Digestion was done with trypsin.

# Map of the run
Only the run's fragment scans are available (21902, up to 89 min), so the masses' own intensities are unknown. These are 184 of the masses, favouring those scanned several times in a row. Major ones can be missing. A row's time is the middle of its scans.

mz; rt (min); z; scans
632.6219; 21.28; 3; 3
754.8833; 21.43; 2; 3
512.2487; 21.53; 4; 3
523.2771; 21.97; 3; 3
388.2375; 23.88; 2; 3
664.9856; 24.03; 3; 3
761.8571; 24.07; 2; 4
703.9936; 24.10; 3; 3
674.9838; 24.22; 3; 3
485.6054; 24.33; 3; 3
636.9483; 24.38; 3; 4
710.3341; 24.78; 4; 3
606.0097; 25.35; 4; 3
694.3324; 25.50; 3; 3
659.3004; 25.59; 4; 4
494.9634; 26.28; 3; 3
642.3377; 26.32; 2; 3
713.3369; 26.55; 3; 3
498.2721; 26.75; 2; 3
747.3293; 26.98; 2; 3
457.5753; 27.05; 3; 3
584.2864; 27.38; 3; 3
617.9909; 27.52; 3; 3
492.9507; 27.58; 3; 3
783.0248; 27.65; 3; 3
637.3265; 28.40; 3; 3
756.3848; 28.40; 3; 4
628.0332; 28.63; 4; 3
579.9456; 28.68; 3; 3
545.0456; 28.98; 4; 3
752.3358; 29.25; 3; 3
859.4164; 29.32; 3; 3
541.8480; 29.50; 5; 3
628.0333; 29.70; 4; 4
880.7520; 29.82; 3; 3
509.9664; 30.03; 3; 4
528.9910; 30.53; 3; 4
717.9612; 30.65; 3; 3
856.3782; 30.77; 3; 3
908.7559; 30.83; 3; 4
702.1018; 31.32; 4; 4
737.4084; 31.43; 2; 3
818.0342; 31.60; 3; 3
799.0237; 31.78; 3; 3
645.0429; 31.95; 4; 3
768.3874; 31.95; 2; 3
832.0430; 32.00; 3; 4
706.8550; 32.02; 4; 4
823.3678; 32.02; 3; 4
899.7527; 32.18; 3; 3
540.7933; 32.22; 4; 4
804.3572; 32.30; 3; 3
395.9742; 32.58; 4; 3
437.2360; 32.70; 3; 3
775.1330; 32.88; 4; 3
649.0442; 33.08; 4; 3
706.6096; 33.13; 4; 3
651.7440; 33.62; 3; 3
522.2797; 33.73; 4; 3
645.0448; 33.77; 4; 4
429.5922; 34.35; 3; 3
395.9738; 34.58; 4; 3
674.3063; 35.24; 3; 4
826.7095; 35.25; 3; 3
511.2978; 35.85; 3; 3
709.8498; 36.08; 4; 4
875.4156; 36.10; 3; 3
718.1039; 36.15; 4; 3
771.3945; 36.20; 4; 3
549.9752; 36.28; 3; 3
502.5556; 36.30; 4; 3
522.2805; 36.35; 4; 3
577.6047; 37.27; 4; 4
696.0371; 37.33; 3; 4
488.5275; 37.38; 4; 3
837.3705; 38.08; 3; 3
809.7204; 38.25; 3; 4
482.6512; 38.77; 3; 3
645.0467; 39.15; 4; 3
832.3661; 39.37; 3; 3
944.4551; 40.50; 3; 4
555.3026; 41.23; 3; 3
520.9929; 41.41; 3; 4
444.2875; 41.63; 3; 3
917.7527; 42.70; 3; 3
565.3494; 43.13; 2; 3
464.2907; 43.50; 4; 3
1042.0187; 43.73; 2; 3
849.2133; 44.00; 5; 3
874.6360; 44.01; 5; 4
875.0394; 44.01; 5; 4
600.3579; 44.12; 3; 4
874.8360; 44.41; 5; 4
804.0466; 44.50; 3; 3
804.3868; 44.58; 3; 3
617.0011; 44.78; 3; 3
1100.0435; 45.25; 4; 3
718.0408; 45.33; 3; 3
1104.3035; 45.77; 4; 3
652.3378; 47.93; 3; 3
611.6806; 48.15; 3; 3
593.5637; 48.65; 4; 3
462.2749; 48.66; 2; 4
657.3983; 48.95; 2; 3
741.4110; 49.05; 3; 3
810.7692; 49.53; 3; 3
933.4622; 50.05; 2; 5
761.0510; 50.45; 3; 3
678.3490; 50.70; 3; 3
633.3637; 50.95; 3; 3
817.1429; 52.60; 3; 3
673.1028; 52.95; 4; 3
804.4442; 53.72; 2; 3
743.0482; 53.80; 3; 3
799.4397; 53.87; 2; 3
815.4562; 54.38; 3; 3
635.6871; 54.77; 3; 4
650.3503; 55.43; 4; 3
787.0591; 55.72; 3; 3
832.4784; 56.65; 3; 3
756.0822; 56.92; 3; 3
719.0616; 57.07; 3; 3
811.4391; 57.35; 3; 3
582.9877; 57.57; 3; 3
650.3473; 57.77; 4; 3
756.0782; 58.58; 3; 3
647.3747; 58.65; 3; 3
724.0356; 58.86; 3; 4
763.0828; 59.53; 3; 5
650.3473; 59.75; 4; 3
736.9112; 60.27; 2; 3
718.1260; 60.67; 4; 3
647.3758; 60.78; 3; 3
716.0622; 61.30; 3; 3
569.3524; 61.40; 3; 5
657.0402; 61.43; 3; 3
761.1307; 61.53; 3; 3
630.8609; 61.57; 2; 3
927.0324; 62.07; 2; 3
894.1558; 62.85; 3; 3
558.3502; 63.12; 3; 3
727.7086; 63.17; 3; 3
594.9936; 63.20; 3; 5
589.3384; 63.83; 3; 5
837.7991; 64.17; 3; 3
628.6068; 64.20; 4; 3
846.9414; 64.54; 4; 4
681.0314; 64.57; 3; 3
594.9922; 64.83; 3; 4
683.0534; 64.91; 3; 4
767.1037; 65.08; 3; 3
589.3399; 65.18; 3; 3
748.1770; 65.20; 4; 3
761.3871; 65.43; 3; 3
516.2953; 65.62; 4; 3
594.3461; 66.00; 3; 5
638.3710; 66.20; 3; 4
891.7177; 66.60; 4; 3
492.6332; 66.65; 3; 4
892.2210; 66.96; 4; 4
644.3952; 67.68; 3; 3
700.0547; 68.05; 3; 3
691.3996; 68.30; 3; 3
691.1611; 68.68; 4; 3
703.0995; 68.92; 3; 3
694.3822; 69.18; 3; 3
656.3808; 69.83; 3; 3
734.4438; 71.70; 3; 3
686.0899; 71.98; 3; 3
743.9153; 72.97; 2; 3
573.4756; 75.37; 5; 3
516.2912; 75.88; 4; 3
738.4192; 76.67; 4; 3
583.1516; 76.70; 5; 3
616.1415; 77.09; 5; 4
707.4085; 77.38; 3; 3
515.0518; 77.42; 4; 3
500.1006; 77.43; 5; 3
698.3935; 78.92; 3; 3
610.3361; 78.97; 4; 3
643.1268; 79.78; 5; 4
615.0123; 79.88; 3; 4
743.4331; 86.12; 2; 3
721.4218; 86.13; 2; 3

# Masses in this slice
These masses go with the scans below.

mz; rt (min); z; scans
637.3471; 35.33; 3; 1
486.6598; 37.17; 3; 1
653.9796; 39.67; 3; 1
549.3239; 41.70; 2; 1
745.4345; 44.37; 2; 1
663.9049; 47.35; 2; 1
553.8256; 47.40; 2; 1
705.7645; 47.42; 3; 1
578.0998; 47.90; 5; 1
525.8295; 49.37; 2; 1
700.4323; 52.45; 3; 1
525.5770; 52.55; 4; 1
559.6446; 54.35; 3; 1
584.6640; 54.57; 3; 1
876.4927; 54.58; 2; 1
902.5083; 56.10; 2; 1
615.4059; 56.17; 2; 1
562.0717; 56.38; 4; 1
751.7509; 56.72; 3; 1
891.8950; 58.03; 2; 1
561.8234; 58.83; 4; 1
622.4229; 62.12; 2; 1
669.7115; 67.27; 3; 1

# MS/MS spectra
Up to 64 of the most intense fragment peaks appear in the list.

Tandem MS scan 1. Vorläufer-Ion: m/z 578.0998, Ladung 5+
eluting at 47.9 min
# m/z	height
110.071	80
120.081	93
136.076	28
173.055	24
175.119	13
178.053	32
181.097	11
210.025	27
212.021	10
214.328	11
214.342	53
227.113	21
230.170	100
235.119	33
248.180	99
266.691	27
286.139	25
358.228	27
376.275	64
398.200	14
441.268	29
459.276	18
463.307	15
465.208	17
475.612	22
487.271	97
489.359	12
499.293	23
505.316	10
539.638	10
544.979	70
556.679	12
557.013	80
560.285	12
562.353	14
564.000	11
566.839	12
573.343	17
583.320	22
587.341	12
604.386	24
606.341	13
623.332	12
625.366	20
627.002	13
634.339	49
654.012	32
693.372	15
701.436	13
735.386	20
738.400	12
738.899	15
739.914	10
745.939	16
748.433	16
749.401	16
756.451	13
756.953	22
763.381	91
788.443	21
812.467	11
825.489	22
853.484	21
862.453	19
Potential peptides: no peptide assigned

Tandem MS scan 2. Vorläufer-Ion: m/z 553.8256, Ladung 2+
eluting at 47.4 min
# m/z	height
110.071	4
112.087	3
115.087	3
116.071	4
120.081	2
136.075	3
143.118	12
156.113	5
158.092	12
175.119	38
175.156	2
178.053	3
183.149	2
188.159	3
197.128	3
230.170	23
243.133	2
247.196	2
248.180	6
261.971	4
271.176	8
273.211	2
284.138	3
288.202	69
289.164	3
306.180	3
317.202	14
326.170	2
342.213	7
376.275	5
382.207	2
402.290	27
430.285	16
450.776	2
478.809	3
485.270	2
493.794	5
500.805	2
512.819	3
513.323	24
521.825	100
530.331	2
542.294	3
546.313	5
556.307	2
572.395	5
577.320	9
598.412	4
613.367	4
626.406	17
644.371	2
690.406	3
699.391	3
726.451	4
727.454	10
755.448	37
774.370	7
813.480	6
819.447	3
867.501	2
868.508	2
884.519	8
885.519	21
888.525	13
Potential peptides:
* (+229.16)-SIM(+15.99)IEIR: secure, 99%
Fragment matches:
ion	m/z
precursor-CH4SO 2+	521.825
y2	288.202
y1	175.119
b5-CH4SO	755.448
a2	402.290
b3-CH4SO	513.323
cleaved tag	230.170
b4-CH4SO	626.406
b2	430.285
b1	317.202
y1-NH3	158.092
b3	577.320
y2-NH3	271.176
y5-CH4SO	613.367
y6-CH4SO	726.451
b5	819.447
b4	690.406
imm(R-NH3)	112.087
y4	530.331

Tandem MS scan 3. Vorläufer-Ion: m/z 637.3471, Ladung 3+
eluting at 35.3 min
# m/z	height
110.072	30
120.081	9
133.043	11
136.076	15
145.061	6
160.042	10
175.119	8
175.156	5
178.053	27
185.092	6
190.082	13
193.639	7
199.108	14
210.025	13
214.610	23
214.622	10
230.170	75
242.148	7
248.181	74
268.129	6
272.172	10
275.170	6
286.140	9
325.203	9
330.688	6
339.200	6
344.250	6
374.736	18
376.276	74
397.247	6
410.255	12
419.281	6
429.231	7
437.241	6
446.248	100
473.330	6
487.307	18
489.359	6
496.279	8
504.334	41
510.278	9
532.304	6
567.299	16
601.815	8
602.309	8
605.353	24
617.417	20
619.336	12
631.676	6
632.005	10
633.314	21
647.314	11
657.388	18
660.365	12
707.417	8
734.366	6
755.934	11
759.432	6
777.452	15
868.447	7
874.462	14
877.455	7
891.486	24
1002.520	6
Potential peptides:
* (+229.16)-RYQVDQNC(+57.02)LQK(+229.16): secure, 99%
Fragment matches:
ion	m/z
b5 2+	446.248
cleaved tag	230.170
y1	376.276
y2	504.334
b5	891.486
y3	617.417
y2-NH3	487.307
b7 2+	567.299
y4	777.452
imm(Y)	136.076
b5-NH3	874.462
b3-NH3	660.365
b8 2+	647.314
imm(C(cam))	133.043
precursor-NH3 3+ iso1	632.005
b6 2+	510.278
internal-LQ	242.148
b1 2+	193.639
b5-H2O 2+	437.241
b4-NH3	759.432
b3-NH3 2+	330.688
precursor-NH3 3+	631.676
b2 2+	275.170
b3 2+	339.200
b6-NH3	1002.520
b2-NH3	532.304

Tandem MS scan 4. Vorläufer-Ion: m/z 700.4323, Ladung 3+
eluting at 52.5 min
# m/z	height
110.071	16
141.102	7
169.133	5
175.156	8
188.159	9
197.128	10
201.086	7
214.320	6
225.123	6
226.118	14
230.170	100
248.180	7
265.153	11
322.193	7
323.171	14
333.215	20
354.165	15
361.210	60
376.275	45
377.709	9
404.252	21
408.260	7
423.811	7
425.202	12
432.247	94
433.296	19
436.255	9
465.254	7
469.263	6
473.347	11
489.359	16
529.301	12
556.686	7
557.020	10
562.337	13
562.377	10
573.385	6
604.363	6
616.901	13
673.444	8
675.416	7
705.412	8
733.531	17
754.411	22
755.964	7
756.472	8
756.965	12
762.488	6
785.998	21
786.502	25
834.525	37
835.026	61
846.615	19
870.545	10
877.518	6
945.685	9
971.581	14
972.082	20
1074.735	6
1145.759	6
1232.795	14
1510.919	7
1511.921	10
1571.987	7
Potential peptides:
* (+229.16)-MAPPQISAEVLK(+229.16)K(+229.16): secure, 99%
Fragment matches:
ion	m/z
cleaved tag	230.170
b2	432.247
y11 2+ iso1	835.026
b1	361.210
y1	376.275
y11 2+	834.525
y10 2+ iso1	786.502
b5	754.411
y10 2+	785.998
a2	404.252
a1	333.215
y3	846.615
y2	733.531
y7	1232.795
internal-PQ	226.118
internal-PPQ	323.171
y7 2+	616.901
b3	529.301
y4 2+	473.347
y11 3+ iso1	557.020
y4	945.685
internal-PPQI	436.255
y8 2+	673.444
y11 3+	556.686
internal-AE	201.086
y3 2+	423.811
y6	1145.759
y6 2+	573.385
y5	1074.735

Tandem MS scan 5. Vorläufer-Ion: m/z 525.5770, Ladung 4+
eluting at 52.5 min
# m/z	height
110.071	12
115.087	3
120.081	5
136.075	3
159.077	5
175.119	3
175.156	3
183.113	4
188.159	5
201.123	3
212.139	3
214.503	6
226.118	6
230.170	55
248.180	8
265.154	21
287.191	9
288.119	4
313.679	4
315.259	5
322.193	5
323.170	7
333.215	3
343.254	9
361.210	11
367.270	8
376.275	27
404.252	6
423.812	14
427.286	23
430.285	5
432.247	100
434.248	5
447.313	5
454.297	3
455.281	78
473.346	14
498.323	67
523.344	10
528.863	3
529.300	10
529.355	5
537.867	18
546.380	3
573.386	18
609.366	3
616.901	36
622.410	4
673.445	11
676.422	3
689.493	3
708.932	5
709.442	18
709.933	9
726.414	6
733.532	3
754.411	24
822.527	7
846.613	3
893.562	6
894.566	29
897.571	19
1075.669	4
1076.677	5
Same neutral mass as scan 4, at another charge and at about the same time. The peaks in common include that scan's y1, y2, y3, y3 2+, y4 2+, y6 2+, y7 2+ and y8 2+.
Potential peptides:
* (+229.16)-MAPPQISAEVLK(+229.16)K(+229.16): secure, 99%
Fragment matches:
ion	m/z
b2	432.247
cleaved tag	230.170
y7 2+	616.901
y1	376.275
b5	754.411
y6 2+	573.386
y5 2+	537.867
y4 2+	473.346
y3 2+	423.812
b1	361.210
y8 2+	673.445
b3	529.300
y2 2+	367.270
internal-PPQ	323.170
a2	404.252
a5	726.414
y5-NH3 2+	529.355
internal-SAE	288.119
a1	333.215
y2	733.532
y3	846.613
y5-H2O 2+	528.863

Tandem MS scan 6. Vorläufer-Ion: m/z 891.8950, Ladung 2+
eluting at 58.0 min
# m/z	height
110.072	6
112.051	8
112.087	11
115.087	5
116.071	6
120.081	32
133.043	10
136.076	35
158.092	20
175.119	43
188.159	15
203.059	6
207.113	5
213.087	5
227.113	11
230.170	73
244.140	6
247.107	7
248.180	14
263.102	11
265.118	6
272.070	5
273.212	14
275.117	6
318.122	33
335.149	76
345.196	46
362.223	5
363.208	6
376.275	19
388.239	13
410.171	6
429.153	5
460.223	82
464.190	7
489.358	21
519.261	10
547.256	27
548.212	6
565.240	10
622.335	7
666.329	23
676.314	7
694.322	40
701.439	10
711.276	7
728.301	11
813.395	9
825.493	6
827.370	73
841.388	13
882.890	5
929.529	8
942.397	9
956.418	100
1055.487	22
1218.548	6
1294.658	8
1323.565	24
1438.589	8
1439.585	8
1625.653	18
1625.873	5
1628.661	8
Potential peptides:
* (+229.16)-DDSFFDVYTEC(+57.02)R: secure, 99%
Fragment matches:
ion	m/z
b6	956.418
b2	460.223
y2	335.149
y6	827.370
cleaved tag	230.170
b1	345.196
y1	175.119
b4	694.322
imm(Y)	136.076
y2-NH3	318.122
imm(F)	120.081
b3	547.256
y10	1323.565
a4	666.329
b7	1055.487
y1-NH3	158.092
b5	841.388
internal-FD	263.102
imm(R-NH3)	112.087
y5	728.301
y4	565.240
a3	519.261
imm(C(cam))	133.043
a5	813.395
y7	942.397
y11 iso1	1439.585
y11	1438.589
y5-NH3	711.276
y3	464.190
b4-H2O	676.314
internal-YT-H2O	247.107
b8	1218.548
y4-NH3	548.212
internal-FFD	410.171
internal-YT	265.118
precursor-H2O 2+	882.890

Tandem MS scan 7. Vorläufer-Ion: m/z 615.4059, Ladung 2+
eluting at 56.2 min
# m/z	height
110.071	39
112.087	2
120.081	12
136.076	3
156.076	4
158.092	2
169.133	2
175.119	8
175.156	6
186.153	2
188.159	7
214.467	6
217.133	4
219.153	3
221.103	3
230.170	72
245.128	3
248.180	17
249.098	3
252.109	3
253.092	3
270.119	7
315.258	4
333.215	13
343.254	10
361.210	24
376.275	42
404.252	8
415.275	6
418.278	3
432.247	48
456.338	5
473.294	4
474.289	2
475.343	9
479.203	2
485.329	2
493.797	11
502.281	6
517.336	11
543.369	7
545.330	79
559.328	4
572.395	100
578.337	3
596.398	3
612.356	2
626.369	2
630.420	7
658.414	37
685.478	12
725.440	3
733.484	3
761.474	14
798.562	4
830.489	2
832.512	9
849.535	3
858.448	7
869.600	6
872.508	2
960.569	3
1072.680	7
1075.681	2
Potential peptides:
* (+229.16)-MALIPVK(+229.16): secure, 99%
Fragment matches:
ion	m/z
y3	572.395
b3	545.330
cleaved tag	230.170
b2	432.247
y1	376.275
b4	658.414
b1	361.210
a1	333.215
y4	685.478
a3	517.336
y2	475.343
a2	404.252
a4	630.420
y6	869.600
y5	798.562

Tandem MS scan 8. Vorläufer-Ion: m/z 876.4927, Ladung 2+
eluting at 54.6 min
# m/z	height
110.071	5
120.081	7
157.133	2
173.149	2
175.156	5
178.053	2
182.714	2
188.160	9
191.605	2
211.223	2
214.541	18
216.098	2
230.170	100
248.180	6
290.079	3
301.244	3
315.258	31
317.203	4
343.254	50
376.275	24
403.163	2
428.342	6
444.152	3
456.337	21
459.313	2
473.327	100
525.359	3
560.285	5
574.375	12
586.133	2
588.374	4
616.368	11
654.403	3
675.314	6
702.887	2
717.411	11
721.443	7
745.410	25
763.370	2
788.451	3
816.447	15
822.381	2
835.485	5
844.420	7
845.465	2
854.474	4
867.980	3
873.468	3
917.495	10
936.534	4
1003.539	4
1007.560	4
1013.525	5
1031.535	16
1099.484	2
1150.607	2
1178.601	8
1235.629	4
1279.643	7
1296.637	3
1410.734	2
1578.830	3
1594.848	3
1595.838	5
Potential peptides:
* (+229.16)-LIC(+57.02)EATNFTPK(+229.16): secure, 99%
Fragment matches:
ion	m/z
y2	473.327
cleaved tag	230.170
b1	343.254
a1	315.258
b4	745.410
y1	376.275
b2	456.337
b7	1031.535
b5	816.447
y3	574.375
b3	616.368
a4	717.411
b6	917.495
b8	1178.601
b9	1279.643
y4	721.443
imm(F)	120.081
a2	428.342
b7-H2O	1013.525
y5	835.485
a3	588.374
y6	936.534
a7	1003.539
y7	1007.560
precursor-NH3 2+	867.980
y9	1296.637
internal-C(+57.02)E	290.079
a5	788.451
internal-IC(+57.02)E	403.163
a8	1150.607
internal-TN	216.098

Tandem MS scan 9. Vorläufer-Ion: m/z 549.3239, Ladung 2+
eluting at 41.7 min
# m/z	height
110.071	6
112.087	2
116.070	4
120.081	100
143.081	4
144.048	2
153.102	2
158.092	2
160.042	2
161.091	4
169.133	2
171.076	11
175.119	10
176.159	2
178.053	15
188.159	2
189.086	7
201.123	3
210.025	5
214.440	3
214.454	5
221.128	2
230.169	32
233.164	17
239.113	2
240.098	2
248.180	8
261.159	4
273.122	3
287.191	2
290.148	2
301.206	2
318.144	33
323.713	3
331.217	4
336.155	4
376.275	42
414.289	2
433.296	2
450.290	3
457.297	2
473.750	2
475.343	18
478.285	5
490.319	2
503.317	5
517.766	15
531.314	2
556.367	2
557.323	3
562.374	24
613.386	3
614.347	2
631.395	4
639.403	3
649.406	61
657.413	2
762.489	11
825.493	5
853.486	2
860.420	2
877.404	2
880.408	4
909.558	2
Potential peptides:
* STFISSVK(+229.16): secure, 99%
Fragment matches:
ion	m/z
imm(F)	120.081
y4	649.406
y1	376.275
b3-H2O	318.144
cleaved tag	230.169
y3	562.374
y2	475.343
internal-FI-CO	233.164
b2-H2O	171.076
y5	762.489
b2	189.086
b3	336.155
internal-FI	261.159
a2	161.091
y4-H2O	631.395
internal-IS	201.123
y6	909.558

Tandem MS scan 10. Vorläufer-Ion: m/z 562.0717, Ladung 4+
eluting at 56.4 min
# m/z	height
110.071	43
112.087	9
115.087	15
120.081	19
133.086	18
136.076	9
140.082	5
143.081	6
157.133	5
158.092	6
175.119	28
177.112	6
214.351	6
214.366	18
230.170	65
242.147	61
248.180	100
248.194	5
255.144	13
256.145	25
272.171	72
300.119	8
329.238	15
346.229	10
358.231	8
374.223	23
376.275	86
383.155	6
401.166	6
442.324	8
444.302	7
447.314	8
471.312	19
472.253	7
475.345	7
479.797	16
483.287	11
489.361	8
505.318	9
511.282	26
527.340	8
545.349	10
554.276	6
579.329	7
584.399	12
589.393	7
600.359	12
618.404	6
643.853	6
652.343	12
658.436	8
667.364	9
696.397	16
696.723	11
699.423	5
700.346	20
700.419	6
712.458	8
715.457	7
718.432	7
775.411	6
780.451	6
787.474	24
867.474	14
Potential peptides:
* (+229.16)-VLPRDEFAESRPLEK(+229.16) at M+1: probable, 90%
Fragment matches:
ion	m/z
y1	376.275
cleaved tag	230.170
imm(F)	120.081
y6 2+	479.797
b1	329.238
y2	505.318
imm(R-NH3)	112.087
y4 2+	358.231
b2	442.324
y4	715.457
b8 2+	579.329
b9 2+	643.853
y3	618.404
y11 2+	775.411

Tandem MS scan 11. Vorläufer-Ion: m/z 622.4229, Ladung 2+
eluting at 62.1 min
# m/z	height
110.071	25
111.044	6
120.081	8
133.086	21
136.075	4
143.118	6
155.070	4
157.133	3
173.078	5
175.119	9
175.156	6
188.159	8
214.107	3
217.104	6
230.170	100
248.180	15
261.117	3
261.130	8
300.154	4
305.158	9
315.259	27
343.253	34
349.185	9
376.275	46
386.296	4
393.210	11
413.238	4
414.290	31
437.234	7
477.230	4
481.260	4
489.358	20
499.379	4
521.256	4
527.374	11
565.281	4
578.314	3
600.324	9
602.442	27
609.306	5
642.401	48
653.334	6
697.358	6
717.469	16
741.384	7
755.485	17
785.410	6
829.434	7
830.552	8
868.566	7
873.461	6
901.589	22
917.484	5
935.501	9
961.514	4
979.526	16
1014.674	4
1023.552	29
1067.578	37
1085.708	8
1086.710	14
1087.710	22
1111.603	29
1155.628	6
Potential peptides:
* (+229.16)-IAIDILK(+229.16): secure, 99%
Fragment matches:
ion	m/z
cleaved tag	230.170
b4	642.401
y1	376.275
b1	343.253
b2	414.290
y3	602.442
a1	315.259
y6	901.589
y2	489.358
b5	755.485
y4	717.469
b3	527.374
y5	830.552
b6	868.566
a2	386.296
internal-AID	300.154
a3	499.379
internal-AIDI	413.238

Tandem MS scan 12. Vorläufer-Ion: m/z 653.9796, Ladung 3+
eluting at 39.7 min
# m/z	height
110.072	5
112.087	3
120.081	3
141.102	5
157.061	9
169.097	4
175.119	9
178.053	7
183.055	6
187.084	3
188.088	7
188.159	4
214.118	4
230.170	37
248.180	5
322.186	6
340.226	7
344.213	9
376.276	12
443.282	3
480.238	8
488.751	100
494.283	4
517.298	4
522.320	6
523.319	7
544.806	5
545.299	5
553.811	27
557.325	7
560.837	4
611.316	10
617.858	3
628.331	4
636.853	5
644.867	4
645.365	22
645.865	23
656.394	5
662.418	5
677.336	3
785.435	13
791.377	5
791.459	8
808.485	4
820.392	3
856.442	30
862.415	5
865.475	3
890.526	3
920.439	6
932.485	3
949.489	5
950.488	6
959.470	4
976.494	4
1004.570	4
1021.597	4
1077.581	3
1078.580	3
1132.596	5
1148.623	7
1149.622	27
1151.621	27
Potential peptides:
* (+229.16)-M(+15.99)MTM(+15.99)LDPANAERYR: outside chance, 20%
* (+229.16)-M(+15.99)M(+15.99)TMLDPANAERYR: outside chance, 20%
* (+229.16)-MM(+15.99)TM(+15.99)LDPANAERYR: outside chance, 15%
* something else: uncertain, 45%
The doubt is over which residue is modified.
Fragment matches (top candidate):
ion	m/z
y8 2+	488.751
cleaved tag	230.170
y1	175.119
y8-NH3 2+	480.238
b6-CH4SO	920.439
y7-NH3	862.415
y6-NH3	791.377
b3-CH4SO	545.299
y8-NH3	959.470
y8	976.494
y3	494.283
imm(R-NH3)	112.087
y5-NH3	677.336

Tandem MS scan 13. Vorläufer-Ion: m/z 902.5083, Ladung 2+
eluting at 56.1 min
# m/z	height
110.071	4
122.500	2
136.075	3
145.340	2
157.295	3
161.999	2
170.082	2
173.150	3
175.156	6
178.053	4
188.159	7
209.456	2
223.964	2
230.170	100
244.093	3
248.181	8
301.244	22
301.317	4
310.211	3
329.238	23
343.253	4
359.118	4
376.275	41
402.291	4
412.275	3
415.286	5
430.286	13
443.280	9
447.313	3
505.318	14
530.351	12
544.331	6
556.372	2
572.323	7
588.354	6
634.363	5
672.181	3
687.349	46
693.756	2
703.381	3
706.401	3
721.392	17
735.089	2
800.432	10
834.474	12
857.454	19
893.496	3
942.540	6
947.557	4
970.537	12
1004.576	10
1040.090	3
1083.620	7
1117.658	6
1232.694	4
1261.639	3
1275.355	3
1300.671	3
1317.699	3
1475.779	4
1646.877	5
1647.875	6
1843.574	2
Potential peptides:
* (+229.16)-VNEDLGLLSEEK(+229.16): secure, 99%
Fragment matches:
ion	m/z
cleaved tag	230.170
b4	687.349
y1	376.275
b1	329.238
a1	301.244
b6	857.454
y4	721.392
y2	505.318
y5	834.474
b7	970.537
b5	800.432
y7	1004.576
b2	443.280
b3	572.323
b8	1083.620
y8	1117.658
a7	942.540
a3	544.331
y3	634.363
a2	415.286
y11	1475.779
y9	1232.694
internal-NED	359.118
y6	947.557
internal-NE	244.093
precursor-H2O 2+	893.496
y4-H2O	703.381

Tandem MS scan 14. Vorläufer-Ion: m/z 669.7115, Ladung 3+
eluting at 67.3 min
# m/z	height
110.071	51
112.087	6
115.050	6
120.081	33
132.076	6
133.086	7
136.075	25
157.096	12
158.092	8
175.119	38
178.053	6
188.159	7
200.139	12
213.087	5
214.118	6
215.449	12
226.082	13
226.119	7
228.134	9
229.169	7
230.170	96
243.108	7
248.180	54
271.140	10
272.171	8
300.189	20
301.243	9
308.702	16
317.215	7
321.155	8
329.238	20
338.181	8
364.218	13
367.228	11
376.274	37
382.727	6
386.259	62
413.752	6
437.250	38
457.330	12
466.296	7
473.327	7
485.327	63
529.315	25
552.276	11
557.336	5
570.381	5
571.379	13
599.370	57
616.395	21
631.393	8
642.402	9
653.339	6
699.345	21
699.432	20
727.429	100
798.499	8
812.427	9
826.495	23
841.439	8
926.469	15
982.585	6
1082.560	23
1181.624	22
Potential peptides:
* (+229.16)-VGVNQVVGVNLFDVYR: secure, 99%
Fragment matches:
ion	m/z
b5	727.429
cleaved tag	230.170
b3	485.327
b2	386.259
b4	599.370
y1	175.119
y3	437.250
imm(F)	120.081
imm(Y)	136.075
b6	826.495
y9	1082.560
y10	1181.624
y5	699.345
b1	329.238
a5	699.432
y7	926.469
a4	571.379
internal-QV-CO	200.139
internal-GV	157.096
a3	457.330
y4	552.276
internal-GVN	271.140
y6	812.427
a1	301.243
internal-QV	228.134
y2-NH3	321.155
a6	798.499
y1-NH3	158.092
y2	338.181
internal-NQ	243.108
b8	982.585
imm(R-NH3)	112.087
internal-VN	214.118

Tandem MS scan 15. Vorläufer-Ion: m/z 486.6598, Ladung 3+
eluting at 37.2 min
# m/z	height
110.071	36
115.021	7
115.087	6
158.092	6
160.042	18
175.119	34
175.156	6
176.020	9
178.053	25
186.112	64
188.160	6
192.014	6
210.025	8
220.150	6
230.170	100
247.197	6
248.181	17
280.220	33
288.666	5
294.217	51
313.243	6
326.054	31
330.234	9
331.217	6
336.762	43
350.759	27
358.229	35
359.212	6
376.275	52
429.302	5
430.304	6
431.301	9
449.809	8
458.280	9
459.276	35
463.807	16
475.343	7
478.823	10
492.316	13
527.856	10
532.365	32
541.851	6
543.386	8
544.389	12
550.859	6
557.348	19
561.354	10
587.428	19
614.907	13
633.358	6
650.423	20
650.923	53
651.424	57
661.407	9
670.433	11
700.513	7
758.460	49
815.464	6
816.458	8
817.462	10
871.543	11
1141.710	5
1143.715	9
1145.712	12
Potential peptides:
* (+229.16)-K(+229.16)LPEGVK(+229.16): secure, 99%
Fragment matches:
ion	m/z
cleaved tag	230.170
y1	376.275
b1 2+	294.217
y5	758.460
y3	532.365
b2 2+	350.759
b1	587.428
b4 2+	463.807
b5 2+	492.316
y6	871.543
y4	661.407
y2	475.343
b2	700.513
b6 2+	541.851

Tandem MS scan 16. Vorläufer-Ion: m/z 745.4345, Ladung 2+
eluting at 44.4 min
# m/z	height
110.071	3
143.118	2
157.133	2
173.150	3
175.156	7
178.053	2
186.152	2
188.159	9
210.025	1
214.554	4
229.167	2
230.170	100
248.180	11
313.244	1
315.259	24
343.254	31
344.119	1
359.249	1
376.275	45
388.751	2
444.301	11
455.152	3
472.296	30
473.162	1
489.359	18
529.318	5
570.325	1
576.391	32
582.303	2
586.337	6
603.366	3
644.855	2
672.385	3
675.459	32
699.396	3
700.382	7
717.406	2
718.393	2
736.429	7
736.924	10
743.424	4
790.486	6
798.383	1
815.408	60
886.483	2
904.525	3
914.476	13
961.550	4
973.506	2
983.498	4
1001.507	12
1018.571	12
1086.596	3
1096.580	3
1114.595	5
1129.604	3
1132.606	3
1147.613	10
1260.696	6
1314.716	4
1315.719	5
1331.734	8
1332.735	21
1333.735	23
Potential peptides:
* (+229.16)-LEGGNDVSLK(+229.16): secure, 99%
Fragment matches:
ion	m/z
cleaved tag	230.170
b6	815.408
y1	376.275
y4	675.459
y3	576.391
b1	343.254
b2	472.296
a1	315.259
y2	489.359
b7	914.476
y8	1018.571
b8	1001.507
a2	444.301
precursor-NH3 2+	736.924
y9	1147.613
b5	700.382
precursor-H2O 2+	736.429
b4	586.337
y5	790.486
b3	529.318
b9	1114.595
b8-H2O	983.498
y7	961.550
a5	672.385
a9	1086.596
y6	904.525
y9-H2O	1129.604
b9-H2O	1096.580
a7	886.483
b6-NH3	798.383
internal-GGND	344.119
y1-NH3	359.249

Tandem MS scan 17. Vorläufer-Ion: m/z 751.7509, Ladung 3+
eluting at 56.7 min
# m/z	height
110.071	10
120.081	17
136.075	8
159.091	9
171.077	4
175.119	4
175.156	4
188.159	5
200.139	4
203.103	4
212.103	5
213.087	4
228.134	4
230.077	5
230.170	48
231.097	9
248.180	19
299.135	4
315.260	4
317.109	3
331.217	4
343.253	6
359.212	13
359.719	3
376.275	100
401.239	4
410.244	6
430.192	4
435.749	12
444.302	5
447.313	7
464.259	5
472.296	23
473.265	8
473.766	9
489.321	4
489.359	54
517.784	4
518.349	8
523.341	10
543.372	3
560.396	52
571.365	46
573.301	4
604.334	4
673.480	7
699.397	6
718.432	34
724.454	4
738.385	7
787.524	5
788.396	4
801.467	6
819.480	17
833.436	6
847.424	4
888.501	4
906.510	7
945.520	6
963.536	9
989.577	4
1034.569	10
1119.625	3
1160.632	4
Potential peptides:
* (+229.16)-EIVFTSGATESDNLAIK(+229.16): secure, 99%
Fragment matches:
ion	m/z
y1	376.275
y2	489.359
y3	560.396
cleaved tag	230.170
b3	571.365
b4	718.432
b2	472.296
imm(F)	120.081
b5	819.480
b1	359.212
b8	1034.569
b7	963.536
internal-TE	231.097
y4	673.480
b6	906.510
b5-H2O	801.467
b7-H2O	945.520
y14-NH3 2+	833.436
y5	787.524
a2	444.302
internal-DN	230.077
a1	331.217
y7	989.577
internal-TE-H2O	213.087
internal-SDNL	430.192
b6-H2O	888.501
internal-NL-CO	200.139
internal-TE-CO	203.103
internal-NL	228.134
internal-SDN	317.109
a3	543.372

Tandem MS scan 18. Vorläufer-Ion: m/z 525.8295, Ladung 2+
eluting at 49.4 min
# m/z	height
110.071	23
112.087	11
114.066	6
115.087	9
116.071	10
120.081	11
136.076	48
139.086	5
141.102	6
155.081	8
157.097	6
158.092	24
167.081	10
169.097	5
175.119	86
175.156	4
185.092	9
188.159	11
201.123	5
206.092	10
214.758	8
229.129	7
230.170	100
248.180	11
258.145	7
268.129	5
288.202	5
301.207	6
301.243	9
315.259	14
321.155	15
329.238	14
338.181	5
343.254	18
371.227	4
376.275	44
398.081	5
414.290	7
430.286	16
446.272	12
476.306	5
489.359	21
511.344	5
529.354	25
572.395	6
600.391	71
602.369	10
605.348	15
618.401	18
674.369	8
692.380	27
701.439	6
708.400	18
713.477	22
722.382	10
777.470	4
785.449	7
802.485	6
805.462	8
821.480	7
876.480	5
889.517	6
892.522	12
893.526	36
Potential peptides:
* (+229.16)-ISVALYR: probable, 95%
Fragment matches:
ion	m/z
cleaved tag	230.170
y1	175.119
b4	600.391
imm(Y)	136.076
b3	529.354
y1-NH3	158.092
b5	713.477
b1	343.254
y6	708.400
b2	430.286
y2-NH3	321.155
a1	315.259
imm(R-NH3)	112.087
internal-SVA	258.145
a4	572.395
y2	338.181
b3-H2O	511.344
internal-SVAL	371.227
Further peaks fit a co-eluting peptide: (+229.16)-VFESLAR (2+, m/z 525.81): y4 446.272, b2 476.306, b3 605.348, b4 692.380, y6 722.382, b5 805.462

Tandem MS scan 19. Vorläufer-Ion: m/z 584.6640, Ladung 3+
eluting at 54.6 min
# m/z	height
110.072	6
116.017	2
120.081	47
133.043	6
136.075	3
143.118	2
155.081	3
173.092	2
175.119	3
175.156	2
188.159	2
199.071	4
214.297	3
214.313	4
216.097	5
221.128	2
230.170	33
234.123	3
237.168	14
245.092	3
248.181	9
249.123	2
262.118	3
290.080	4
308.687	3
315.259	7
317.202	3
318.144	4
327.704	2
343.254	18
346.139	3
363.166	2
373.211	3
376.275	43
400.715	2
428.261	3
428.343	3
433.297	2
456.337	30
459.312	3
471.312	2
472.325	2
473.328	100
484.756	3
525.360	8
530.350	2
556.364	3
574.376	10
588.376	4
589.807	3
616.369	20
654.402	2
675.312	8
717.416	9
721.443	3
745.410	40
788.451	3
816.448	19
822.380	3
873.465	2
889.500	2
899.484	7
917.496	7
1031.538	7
The same neutral mass as scan 8, in a different charge state and at about the same time. Recurring here: that scan's b4, b5, b6, b7, y1, y2, y3 and y4.
Potential peptides:
* (+229.16)-LIC(+57.02)EATNFTPK(+229.16): secure, 99%
Fragment matches:
ion	m/z
y2	473.328
imm(F)	120.081
y1	376.275
b4	745.410
cleaved tag	230.170
b2	456.337
b3	616.369
b5	816.448
b1	343.254
y2 2+	237.168
y3	574.376
a4	717.416
b6-H2O	899.484
b7	1031.538
a1	315.259
b6	917.496
imm(C(cam))	133.043
internal-TN	216.097
a3	588.376
internal-C(+57.02)E	290.080
a2	428.343
y4	721.443
a5	788.451
internal-NF-CO	234.123
internal-NF	262.118
internal-AT-H2O	155.081
y3-H2O	556.364
internal-AT	173.092
internal-FT-CO	221.128
a6	889.500
internal-FT	249.123
internal-TNF	363.166

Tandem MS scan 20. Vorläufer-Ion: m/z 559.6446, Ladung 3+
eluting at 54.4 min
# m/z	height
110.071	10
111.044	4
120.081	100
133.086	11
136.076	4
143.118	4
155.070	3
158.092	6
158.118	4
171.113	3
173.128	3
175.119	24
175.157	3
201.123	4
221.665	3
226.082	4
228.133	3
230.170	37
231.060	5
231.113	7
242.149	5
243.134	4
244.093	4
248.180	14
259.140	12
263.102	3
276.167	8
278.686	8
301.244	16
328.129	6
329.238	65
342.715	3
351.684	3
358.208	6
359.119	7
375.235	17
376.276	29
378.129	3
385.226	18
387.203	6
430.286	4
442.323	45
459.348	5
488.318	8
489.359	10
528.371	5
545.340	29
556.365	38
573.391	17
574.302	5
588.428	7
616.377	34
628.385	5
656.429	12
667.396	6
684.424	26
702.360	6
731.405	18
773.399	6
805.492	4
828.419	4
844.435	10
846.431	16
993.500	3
Potential peptides:
* (+229.16)-VLNQFDDAGIVTR: secure, 99%
Fragment matches:
ion	m/z
imm(F)	120.081
b1	329.238
b2	442.323
b3	556.365
cleaved tag	230.170
y6	616.377
y5	545.340
b4	684.424
y1	175.119
y7	731.405
y3	375.235
y8	846.431
a1	301.244
a4	656.429
y2-NH3	259.140
y2	276.167
y4	488.318
internal-DDAG	359.119
y3-NH3	358.208
y1-NH3	158.092
b4-NH3	667.396
a3	528.371
internal-AGI	242.149
internal-DD	231.060
internal-GI-CO	143.118
internal-VT	201.123
internal-DAG	244.093
y8-H2O	828.419
internal-GI	171.113
internal-LN	228.133
internal-FD	263.102
internal-FDD	378.129
y9	993.500
internal-VT-CO	173.128

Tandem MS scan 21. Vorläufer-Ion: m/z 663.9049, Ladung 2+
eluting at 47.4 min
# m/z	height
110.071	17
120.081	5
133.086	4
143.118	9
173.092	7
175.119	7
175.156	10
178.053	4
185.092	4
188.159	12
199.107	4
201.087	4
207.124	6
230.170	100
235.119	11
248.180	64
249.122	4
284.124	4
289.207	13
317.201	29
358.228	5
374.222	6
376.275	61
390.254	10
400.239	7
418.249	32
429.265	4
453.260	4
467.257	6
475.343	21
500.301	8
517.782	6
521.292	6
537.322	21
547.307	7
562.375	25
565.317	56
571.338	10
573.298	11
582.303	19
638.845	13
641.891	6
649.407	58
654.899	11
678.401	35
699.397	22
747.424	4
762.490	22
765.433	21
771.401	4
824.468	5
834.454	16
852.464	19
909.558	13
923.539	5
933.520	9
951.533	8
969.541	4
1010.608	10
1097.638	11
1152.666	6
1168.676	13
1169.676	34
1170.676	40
Against scan 9, this peptide measures about 229.16 Da heavier. The peaks in common include that scan's y1, y2, y3, y4, y5 and y6. Moved by the same mass: that scan's b2 to 418.249, b3 to 565.317.
Potential peptides:
* (+229.16)-STFISSVK(+229.16): secure, 99%
Fragment matches:
ion	m/z
cleaved tag	230.170
y1	376.275
y4	649.407
b3	565.317
b4	678.401
b2	418.249
b1	317.201
y3	562.375
y5	762.490
y2	475.343
a3	537.322
b5	765.433
b6	852.464
b6-H2O	834.454
a1	289.207
y6	909.558
precursor-H2O 2+	654.899
a2	390.254
y7	1010.608
b7-H2O	933.520
b7	951.533
b3-H2O	547.307
b2-H2O	400.239
a7	923.539
imm(F)	120.081
a6	824.468
b5-H2O	747.424
internal-TF	249.122

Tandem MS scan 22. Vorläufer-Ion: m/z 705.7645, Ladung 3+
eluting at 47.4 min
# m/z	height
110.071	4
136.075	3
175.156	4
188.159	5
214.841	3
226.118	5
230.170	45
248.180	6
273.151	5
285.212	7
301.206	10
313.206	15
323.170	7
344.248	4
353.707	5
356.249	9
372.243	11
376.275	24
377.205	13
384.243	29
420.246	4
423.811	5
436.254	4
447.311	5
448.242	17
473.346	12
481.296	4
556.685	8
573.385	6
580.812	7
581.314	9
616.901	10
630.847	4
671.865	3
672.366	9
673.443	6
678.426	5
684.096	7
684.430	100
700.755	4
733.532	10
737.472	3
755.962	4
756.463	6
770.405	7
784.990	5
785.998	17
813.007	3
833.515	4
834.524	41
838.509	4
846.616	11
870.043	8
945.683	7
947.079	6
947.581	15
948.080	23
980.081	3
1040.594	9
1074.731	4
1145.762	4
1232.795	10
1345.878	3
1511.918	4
Against scan 5, this peptide measures about 15.99 Da heavier. The peaks in common include that scan's y1, y2, y3, y3 2+, y4 2+, y6 2+, y7 2+ and y8 2+. Shifted by that mass: that scan's b1 to 377.205, b2 to 448.242, b5 to 770.405.
Potential peptides:
* (+229.16)-M(+15.99)APPQISAEVLK(+229.16)K(+229.16): secure, 99%
Fragment matches:
ion	m/z
precursor-CH4SO 3+	684.430
cleaved tag	230.170
y11 2+	834.524
b2-CH4SO	384.243
y1	376.275
b2	448.242
y10 2+	785.998
b1	377.205
y4 2+	473.346
y3	846.616
y2	733.532
y7	1232.795
y7 2+	616.901
y11 3+	556.685
y12 2+	870.043
b5	770.405
y4	945.683
internal-PPQ	323.170
y8 2+	673.443
y6 2+	573.385
y3 2+	423.811
a2	420.246
y5	1074.731
internal-PPQI	436.254
y6	1145.762
b3-CH4SO	481.296
y8	1345.878
y9 2+	737.472

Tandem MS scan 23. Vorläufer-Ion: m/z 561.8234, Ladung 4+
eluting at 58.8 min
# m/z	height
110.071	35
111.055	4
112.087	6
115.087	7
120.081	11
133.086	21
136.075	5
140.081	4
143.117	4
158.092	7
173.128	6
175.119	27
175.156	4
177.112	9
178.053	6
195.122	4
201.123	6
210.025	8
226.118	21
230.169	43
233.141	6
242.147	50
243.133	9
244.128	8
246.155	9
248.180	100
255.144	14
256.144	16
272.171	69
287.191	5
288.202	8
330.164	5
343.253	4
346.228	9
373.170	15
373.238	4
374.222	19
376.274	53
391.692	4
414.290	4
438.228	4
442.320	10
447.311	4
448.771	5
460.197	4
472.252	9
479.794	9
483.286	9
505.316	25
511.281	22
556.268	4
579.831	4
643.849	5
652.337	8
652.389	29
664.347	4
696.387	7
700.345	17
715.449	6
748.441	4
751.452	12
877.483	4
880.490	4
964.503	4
Potential peptides:
* (+229.16)-VLPRDEFAESRPLEK(+229.16): probable, 90%
Fragment matches:
ion	m/z
y1	376.274
cleaved tag	230.169
y2	505.316
imm(F)	120.081
b2	442.320
y6 2+	479.794
y4	715.449
imm(R-NH3)	112.087
b9 2+	643.849
y8 2+	579.831

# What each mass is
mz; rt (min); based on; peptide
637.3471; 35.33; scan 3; (+229.16)-RYQVDQNC(+57.02)LQK(+229.16)
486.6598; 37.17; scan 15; (+229.16)-K(+229.16)LPEGVK(+229.16)
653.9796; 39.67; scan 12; (+229.16)-M(+15.99)MTM(+15.99)LDPANAERYR (only a guess)
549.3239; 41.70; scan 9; STFISSVK(+229.16)
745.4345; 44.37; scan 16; (+229.16)-LEGGNDVSLK(+229.16)
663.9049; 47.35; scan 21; (+229.16)-STFISSVK(+229.16)
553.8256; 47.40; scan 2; (+229.16)-SIM(+15.99)IEIR
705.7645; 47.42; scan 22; (+229.16)-M(+15.99)APPQISAEVLK(+229.16)K(+229.16)
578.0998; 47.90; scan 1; unlabelled
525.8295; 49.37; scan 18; (+229.16)-ISVALYR
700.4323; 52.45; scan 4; (+229.16)-MAPPQISAEVLK(+229.16)K(+229.16)
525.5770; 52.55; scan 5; (+229.16)-MAPPQISAEVLK(+229.16)K(+229.16)
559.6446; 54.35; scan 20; (+229.16)-VLNQFDDAGIVTR
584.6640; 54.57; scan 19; (+229.16)-LIC(+57.02)EATNFTPK(+229.16)
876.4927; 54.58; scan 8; (+229.16)-LIC(+57.02)EATNFTPK(+229.16)
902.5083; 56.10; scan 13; (+229.16)-VNEDLGLLSEEK(+229.16)
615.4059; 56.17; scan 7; (+229.16)-MALIPVK(+229.16)
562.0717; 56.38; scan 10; (+229.16)-VLPRDEFAESRPLEK(+229.16) at M+1
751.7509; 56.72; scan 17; (+229.16)-EIVFTSGATESDNLAIK(+229.16)
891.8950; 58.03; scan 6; (+229.16)-DDSFFDVYTEC(+57.02)R
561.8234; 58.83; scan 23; (+229.16)-VLPRDEFAESRPLEK(+229.16)
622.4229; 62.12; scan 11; (+229.16)-IAIDILK(+229.16)
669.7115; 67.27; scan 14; (+229.16)-VGVNQVVGVNLFDVYR